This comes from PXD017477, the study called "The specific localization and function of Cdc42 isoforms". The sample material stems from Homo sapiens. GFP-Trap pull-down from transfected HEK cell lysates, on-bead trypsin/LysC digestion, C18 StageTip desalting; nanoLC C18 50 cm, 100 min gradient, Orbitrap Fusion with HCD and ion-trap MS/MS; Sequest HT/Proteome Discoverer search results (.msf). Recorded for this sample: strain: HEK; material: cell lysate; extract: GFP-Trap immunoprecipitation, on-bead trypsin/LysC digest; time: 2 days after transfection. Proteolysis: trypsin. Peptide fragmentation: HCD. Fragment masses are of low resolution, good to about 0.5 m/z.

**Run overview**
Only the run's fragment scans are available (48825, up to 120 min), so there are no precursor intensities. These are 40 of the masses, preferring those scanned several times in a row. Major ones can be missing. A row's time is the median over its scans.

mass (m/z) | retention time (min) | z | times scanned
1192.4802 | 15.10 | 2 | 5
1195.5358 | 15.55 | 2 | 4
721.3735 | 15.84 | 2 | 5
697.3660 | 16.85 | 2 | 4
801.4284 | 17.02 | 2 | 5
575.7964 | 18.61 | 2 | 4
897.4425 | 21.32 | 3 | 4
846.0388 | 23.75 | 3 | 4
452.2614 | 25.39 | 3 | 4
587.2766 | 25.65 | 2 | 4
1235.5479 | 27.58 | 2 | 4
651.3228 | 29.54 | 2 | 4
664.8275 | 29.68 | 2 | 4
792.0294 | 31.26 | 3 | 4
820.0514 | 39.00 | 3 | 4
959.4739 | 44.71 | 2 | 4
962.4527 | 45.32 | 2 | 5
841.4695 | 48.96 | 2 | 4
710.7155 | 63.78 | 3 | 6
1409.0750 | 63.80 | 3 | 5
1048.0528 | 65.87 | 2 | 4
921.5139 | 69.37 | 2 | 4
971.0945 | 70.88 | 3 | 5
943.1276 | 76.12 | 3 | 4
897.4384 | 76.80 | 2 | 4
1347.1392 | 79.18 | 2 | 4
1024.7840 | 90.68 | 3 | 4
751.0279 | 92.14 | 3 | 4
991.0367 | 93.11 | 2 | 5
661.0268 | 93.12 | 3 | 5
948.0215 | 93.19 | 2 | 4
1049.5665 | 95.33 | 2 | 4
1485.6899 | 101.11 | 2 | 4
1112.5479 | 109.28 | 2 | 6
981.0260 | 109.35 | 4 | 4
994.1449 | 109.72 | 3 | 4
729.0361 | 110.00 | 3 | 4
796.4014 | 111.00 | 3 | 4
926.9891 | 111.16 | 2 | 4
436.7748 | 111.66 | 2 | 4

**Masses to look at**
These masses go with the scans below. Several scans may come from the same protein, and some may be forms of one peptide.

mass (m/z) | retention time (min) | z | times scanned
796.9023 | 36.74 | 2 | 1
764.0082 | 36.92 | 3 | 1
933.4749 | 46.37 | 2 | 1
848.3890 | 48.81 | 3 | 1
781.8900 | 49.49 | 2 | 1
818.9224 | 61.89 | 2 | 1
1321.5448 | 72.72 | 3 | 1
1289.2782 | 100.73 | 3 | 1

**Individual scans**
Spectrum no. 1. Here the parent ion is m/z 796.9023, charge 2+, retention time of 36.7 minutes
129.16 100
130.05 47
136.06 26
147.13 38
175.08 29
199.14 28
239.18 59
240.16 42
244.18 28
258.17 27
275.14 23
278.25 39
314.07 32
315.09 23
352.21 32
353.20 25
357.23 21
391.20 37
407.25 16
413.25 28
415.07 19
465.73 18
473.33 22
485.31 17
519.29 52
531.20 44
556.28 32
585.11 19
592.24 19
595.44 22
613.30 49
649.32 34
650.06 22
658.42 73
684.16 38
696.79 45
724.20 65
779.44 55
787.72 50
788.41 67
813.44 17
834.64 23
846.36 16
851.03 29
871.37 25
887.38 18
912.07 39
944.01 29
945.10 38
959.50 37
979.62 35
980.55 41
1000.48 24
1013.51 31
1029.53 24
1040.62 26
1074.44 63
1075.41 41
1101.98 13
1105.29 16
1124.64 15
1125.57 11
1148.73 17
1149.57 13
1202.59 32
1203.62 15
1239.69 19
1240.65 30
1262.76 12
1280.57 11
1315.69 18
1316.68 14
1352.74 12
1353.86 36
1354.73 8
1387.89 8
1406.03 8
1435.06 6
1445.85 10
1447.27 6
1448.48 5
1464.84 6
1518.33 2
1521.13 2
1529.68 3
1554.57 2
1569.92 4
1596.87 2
Top hit: DRGSDVESLDKLMK, 0.99
Ions assigned: 147.13 -> y1, 278.25 -> y2, 391.20 -> y3, 519.29 -> y4, 531.20 -> b5, 846.36 -> b8, 959.50 -> b9, 1074.44 -> b10, 1202.59 -> b11, 1315.69 -> b12, 658.42 -> b12^2+, 129.16 -> y1-H2O, 473.33 -> y8-H2O^2+, 613.30 -> b6-NH3, 244.18 -> a2, 787.72 -> prec-H2O^2+, 1075.41 -> b10 M+1, 1203.62 -> b11 M+1, 1316.68 -> b12 M+1

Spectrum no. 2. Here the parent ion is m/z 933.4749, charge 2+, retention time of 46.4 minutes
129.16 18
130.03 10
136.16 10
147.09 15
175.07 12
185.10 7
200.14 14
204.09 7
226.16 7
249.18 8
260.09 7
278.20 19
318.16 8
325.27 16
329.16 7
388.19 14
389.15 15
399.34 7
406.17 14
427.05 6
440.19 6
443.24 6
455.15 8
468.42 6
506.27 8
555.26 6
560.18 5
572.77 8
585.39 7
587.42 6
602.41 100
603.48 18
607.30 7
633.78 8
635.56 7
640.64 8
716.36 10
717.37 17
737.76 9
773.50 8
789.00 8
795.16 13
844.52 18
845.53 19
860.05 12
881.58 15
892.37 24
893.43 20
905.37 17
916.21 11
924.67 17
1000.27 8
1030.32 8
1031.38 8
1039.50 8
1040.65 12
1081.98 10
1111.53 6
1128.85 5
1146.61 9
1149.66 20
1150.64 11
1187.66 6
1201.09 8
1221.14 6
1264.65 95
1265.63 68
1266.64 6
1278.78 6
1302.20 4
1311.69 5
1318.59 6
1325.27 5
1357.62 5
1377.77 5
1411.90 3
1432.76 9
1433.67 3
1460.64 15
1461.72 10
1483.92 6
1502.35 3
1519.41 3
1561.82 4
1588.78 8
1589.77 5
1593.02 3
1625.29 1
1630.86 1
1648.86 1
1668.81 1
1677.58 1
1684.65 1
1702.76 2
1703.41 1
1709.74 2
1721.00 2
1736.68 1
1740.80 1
Top hit: FRTTTGLDSAVDPVQMK, 0.98
Ions assigned: 147.09 -> y1, 278.20 -> y2, 406.17 -> y3, 602.41 -> y5, 717.37 -> y6, 860.05 -> y16^2+, 506.27 -> b4, 607.30 -> b5, 892.37 -> b8, 1149.66 -> b11, 1264.65 -> b12, 1460.64 -> b14, 1588.78 -> b15, 795.16 -> b15^2+, 129.16 -> y1-H2O, 260.09 -> y2-H2O, 389.15 -> y3-NH3, 585.39 -> y5-NH3, 1702.76 -> b16-NH3, 1432.76 -> a14, 388.19 -> b3-NH3 or y3-H2O, 924.67 -> prec-H2O^2+, 603.48 -> y5 M+1, 1150.64 -> b11 M+1, 1265.63 -> b12 M+1, 1589.77 -> b15 M+1

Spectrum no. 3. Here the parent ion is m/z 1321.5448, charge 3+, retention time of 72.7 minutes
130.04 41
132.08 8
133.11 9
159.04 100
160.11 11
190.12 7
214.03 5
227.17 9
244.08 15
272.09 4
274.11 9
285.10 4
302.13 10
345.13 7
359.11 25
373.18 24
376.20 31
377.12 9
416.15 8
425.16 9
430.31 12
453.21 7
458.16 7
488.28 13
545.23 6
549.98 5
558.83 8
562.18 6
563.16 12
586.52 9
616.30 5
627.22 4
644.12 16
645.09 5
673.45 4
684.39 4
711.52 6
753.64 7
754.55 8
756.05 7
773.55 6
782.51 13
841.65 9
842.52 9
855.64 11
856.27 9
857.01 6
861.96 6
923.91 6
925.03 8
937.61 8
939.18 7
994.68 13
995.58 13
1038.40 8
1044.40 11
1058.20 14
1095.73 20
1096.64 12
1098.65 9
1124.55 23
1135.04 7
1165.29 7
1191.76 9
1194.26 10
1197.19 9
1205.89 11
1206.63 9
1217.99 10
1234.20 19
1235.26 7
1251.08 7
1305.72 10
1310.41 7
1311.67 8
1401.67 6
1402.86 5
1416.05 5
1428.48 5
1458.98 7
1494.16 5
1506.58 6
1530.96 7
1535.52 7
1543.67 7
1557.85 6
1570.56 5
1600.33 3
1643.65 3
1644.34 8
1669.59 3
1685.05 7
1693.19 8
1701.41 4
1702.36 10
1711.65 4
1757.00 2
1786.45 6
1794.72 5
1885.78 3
Top hit: SGGGGHGSSR(+14.02)GFGGGGYGGFYNSDGYGGNYNSQGVDWWGN, 0.30; or none of these, 0.70
Ions assigned: 133.11 -> y1, 190.12 -> y2, 376.20 -> y3, 562.18 -> y4, 130.04 -> b4^2+, 453.21 -> b6, 227.17 -> b6^2+, 684.39 -> b9, 644.12 -> b16^2+, 1506.58 -> b18, 782.51 -> b19^2+, 855.64 -> b20^2+, 937.61 -> b21^2+, 994.68 -> b22^2+, 1095.73 -> b24^2+, 1205.89 -> b26^2+, 1234.20 -> b27^2+, 1044.40 -> b33^3+, 1643.65 -> b35^2+, 1701.41 -> b36^2+, 359.11 -> y3-NH3, 545.23 -> y4-NH3, 425.16 -> a6, 159.04 -> Imm-W, 377.12 -> y3 M+1

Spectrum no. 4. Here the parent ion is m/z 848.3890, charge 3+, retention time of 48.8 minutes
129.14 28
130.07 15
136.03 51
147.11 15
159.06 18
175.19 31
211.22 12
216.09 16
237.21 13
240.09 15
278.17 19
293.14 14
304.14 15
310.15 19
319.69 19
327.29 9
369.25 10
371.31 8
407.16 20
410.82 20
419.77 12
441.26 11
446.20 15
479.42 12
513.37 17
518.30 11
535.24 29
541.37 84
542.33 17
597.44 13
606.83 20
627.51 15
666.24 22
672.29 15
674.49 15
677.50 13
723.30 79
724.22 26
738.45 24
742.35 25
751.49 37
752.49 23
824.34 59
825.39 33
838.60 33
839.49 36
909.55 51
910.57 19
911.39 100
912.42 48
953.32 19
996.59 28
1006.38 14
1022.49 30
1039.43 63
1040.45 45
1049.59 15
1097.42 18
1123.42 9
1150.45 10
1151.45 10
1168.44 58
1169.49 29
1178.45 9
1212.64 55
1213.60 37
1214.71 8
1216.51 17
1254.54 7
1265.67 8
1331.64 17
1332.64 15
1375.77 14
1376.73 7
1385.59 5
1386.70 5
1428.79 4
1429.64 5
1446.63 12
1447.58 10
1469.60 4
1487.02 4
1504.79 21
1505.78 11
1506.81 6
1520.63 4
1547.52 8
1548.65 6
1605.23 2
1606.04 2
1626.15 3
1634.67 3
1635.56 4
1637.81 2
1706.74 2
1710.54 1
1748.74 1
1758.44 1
Top hit: VRDGLPLSASTDYEQSTGMQECR, 0.90
Ions assigned: 175.19 -> y1, 278.17 -> y2, 407.16 -> y3, 535.24 -> y4, 666.24 -> y5, 723.30 -> y6, 824.34 -> y7, 911.39 -> y8, 1039.43 -> y9, 1168.44 -> y10, 1331.64 -> y11, 1446.63 -> y12, 1547.52 -> y13, 1634.67 -> y14, 953.32 -> y17^2+, 371.31 -> b3, 541.37 -> b5, 319.69 -> b6^2+, 751.49 -> b7, 838.60 -> b8, 419.77 -> b8^2+, 909.55 -> b9, 996.59 -> b10, 1212.64 -> b12, 606.83 -> b12^2+, 1375.77 -> b13, 1504.79 -> b14, 518.30 -> y4-NH3, 1150.45 -> y10-H2O, 1429.64 -> y12-NH3, 1049.59 -> y19-H2O^2+, 513.37 -> a5, 136.03 -> Imm-Y, 542.33 -> b5 M+1, 724.22 -> y6 M+1, 752.49 -> b7 M+1, 825.39 -> y7 M+1, 910.57 -> b9 M+1, 912.42 -> y8 M+1, 1040.45 -> y9 M+1, 1169.49 -> y10 M+1, 1213.60 -> b12 M+1, 1332.64 -> y11 M+1, 1376.73 -> b13 M+1, 1447.58 -> y12 M+1, 1505.78 -> b14 M+1, 1548.65 -> y13 M+1, 1635.56 -> y14 M+1

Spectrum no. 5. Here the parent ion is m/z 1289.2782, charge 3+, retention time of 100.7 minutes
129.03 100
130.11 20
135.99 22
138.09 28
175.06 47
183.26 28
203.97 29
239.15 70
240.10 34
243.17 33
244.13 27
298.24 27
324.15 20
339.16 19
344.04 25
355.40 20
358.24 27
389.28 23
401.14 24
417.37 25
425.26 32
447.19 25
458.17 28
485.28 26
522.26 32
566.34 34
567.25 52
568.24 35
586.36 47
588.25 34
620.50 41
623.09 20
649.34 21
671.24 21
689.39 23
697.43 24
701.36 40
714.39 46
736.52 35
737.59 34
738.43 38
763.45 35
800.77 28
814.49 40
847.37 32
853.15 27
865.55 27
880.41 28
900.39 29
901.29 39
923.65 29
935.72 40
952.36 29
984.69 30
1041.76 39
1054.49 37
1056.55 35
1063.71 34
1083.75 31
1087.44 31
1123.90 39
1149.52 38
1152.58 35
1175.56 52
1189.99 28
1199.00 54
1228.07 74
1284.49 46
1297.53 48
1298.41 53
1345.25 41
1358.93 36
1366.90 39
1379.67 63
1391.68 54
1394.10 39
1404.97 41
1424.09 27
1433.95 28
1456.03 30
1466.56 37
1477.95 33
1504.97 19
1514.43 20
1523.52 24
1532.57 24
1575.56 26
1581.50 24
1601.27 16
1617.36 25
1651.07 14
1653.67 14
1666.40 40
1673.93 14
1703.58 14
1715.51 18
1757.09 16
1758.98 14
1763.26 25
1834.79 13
Top hit: NQVHSAVEEMDGLDDVENSMLYYNQAVILYHLR, 0.99
Ions assigned: 175.06 -> y1, 425.26 -> y3, 588.25 -> y4, 701.36 -> y5, 814.49 -> y6, 984.69 -> y8, 1651.07 -> y28^2+, 1763.26 -> y30^2+, 1175.56 -> y30^3+, 243.17 -> b2, 566.34 -> b5, 1297.53 -> b12, 649.34 -> b12^2+, 763.45 -> b14^2+, 324.15 -> b3-H2O, 847.37 -> b8-H2O, 135.99 -> Imm-Y

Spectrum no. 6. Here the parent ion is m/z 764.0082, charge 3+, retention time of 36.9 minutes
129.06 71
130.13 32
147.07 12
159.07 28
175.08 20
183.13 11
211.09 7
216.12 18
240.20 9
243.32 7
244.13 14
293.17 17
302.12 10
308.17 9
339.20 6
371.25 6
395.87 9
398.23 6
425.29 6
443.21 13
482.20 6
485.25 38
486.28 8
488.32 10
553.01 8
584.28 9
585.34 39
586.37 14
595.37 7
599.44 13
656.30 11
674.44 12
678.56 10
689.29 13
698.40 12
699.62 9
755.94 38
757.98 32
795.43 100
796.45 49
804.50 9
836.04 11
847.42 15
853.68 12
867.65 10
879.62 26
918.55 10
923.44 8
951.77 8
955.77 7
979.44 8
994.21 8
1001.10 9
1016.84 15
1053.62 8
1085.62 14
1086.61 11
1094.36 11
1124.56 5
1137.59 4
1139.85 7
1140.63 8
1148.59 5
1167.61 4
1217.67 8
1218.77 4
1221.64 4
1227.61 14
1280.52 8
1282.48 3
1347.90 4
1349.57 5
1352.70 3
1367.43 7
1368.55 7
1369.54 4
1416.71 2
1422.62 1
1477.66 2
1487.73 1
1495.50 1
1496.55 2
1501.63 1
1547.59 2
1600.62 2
Top hit: WCDKSDEDDWSKPLPPSER, 0.90
Ions assigned: 175.08 -> y1, 488.32 -> y4, 585.34 -> y5, 293.17 -> y5^2+, 698.40 -> y6, 795.43 -> y7, 398.23 -> y7^2+, 923.44 -> y8, 656.30 -> y11^2+, 836.04 -> y14^2+, 879.62 -> y15^2+, 1001.10 -> y17^2+, 979.44 -> b8, 1094.36 -> b9, 1280.52 -> b10, 1367.43 -> b11, 1495.50 -> b12, 853.68 -> b14^2+, 994.21 -> b17^2+, 847.42 -> b7-NH3, 1349.57 -> b11-H2O, 757.98 -> prec-H2O^3+, 159.07 -> Imm-W, 586.37 -> y5 M+1, 796.45 -> y7 M+1, 1368.55 -> b11 M+1

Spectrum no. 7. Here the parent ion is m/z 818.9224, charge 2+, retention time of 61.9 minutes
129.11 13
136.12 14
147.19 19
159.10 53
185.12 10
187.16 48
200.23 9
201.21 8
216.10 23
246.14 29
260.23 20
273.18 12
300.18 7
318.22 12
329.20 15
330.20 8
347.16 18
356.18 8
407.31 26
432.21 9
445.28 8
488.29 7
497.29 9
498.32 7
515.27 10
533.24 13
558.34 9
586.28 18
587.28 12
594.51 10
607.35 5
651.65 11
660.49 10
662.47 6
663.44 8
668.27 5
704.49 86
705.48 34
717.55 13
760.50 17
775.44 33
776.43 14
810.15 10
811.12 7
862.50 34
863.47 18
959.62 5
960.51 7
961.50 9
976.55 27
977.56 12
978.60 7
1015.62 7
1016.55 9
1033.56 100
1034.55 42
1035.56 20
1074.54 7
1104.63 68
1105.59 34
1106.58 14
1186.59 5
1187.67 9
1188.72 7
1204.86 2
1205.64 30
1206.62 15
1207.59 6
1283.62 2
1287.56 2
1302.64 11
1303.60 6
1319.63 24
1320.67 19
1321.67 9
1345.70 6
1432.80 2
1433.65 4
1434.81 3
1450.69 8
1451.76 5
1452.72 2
Top hit: SVMNTAGNSAPSLFLK, 0.99
Ions assigned: 147.19 -> y1, 260.23 -> y2, 407.31 -> y3, 607.35 -> y5, 704.49 -> y6, 862.50 -> y8, 976.55 -> y9, 1033.56 -> y10, 1104.63 -> y11, 1205.64 -> y12, 1319.63 -> y13, 660.49 -> y13^2+, 1450.69 -> y14, 187.16 -> b2, 318.22 -> b3, 432.21 -> b4, 533.24 -> b5, 129.11 -> y1-H2O, 959.62 -> y9-NH3, 1015.62 -> y10-H2O, 1016.55 -> y10-NH3, 1187.67 -> y12-H2O, 594.51 -> y12-H2O^2+, 1302.64 -> y13-NH3, 1432.80 -> y14-H2O, 1433.65 -> y14-NH3, 300.18 -> b3-H2O, 515.27 -> b5-H2O, 586.28 -> b6-H2O, 159.10 -> a2, 810.15 -> prec-H2O^2+, 705.48 -> y6 M+1, 863.47 -> y8 M+1, 977.56 -> y9 M+1, 1034.55 -> y10 M+1, 1105.59 -> y11 M+1, 1206.62 -> y12 M+1, 1303.60 -> y13-NH3 M+1, 1320.67 -> y13 M+1, 1434.81 -> y14-NH3 M+1, 1451.76 -> y14 M+1

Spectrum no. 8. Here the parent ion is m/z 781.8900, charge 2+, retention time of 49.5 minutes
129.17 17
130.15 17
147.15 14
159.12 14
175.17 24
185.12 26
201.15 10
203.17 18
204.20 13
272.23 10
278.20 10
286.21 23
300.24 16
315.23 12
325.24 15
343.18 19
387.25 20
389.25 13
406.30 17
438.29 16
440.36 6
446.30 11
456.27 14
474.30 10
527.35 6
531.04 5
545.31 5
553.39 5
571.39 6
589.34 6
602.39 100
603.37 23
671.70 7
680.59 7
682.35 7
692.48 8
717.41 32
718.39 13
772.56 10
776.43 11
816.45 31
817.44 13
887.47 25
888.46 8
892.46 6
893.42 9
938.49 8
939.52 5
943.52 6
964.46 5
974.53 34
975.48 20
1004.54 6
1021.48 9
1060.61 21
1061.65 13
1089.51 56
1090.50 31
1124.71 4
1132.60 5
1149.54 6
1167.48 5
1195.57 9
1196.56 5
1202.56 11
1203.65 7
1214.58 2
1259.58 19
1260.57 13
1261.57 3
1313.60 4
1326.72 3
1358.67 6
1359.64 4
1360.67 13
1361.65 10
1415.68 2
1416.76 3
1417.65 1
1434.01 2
Relative to scan 2, this peptide measures about 303.17 Da lighter. The peaks in common include scan 2's y1, y2, y3, y5 and y6. Moved by the same mass: scan 2's b4 to 203.17 (b2 here), b8 to 589.34 (b6 here).
Top hit: TTTGLDSAVDPVQMK, 0.99
Ions assigned: 147.15 -> y1, 278.20 -> y2, 406.30 -> y3, 602.39 -> y5, 717.41 -> y6, 816.45 -> y7, 887.47 -> y8, 974.53 -> y9, 1089.51 -> y10, 545.31 -> y10^2+, 1202.56 -> y11, 1259.58 -> y12, 1360.67 -> y13, 203.17 -> b2, 474.30 -> b5, 589.34 -> b6, 1416.76 -> b14, 129.17 -> y1-H2O, 389.25 -> y3-NH3, 185.12 -> b2-H2O, 286.21 -> b3-H2O, 343.18 -> b4-H2O, 456.27 -> b5-H2O, 571.39 -> b6-H2O, 943.52 -> b10-H2O, 175.17 -> a2, 446.30 -> a5, 603.37 -> y5 M+1, 718.39 -> y6 M+1, 817.44 -> y7 M+1, 888.46 -> y8 M+1, 975.48 -> y9 M+1, 1090.50 -> y10 M+1, 1203.65 -> y11 M+1, 1260.57 -> y12 M+1, 1361.65 -> y13 M+1, 1417.65 -> b14 M+1

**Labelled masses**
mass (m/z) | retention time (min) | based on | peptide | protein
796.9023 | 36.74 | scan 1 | DRGSDVESLDKLMK | YME1L1
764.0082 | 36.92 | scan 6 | WCDKSDEDDWSKPLPPSER | DDX3X
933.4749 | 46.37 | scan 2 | FRTTTGLDSAVDPVQMK | YME1L1
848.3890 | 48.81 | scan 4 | VRDGLPLSASTDYEQSTGMQECR | SEC22A
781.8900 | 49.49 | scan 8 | TTTGLDSAVDPVQMK | YME1L1
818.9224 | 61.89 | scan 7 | SVMNTAGNSAPSLFLK | CNOT10
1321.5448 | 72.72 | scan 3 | SGGGGHGSSR(+14.02)GFGGGGYGGFYNSDGYGGNYNSQGVDWWGN (only a guess) | DDX3X, if the peptide is right
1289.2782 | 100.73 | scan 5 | NQVHSAVEEMDGLDDVENSMLYYNQAVILYHLR | CNOT10

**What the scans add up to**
- Scans 1, 2 and 8: 3 peptides of ATP-dependent zinc metalloprotease YME1L1 (YME1L1, Q96TA2). These scans cover residues 243-256 and 318-334 of its 773 residues.
- Scans 5 and 7: 2 peptides of CCR4-NOT transcription complex subunit 10 (CNOT10, Q9H9A5). These scans cover residues 92-124 and 241-256 of its 744 residues.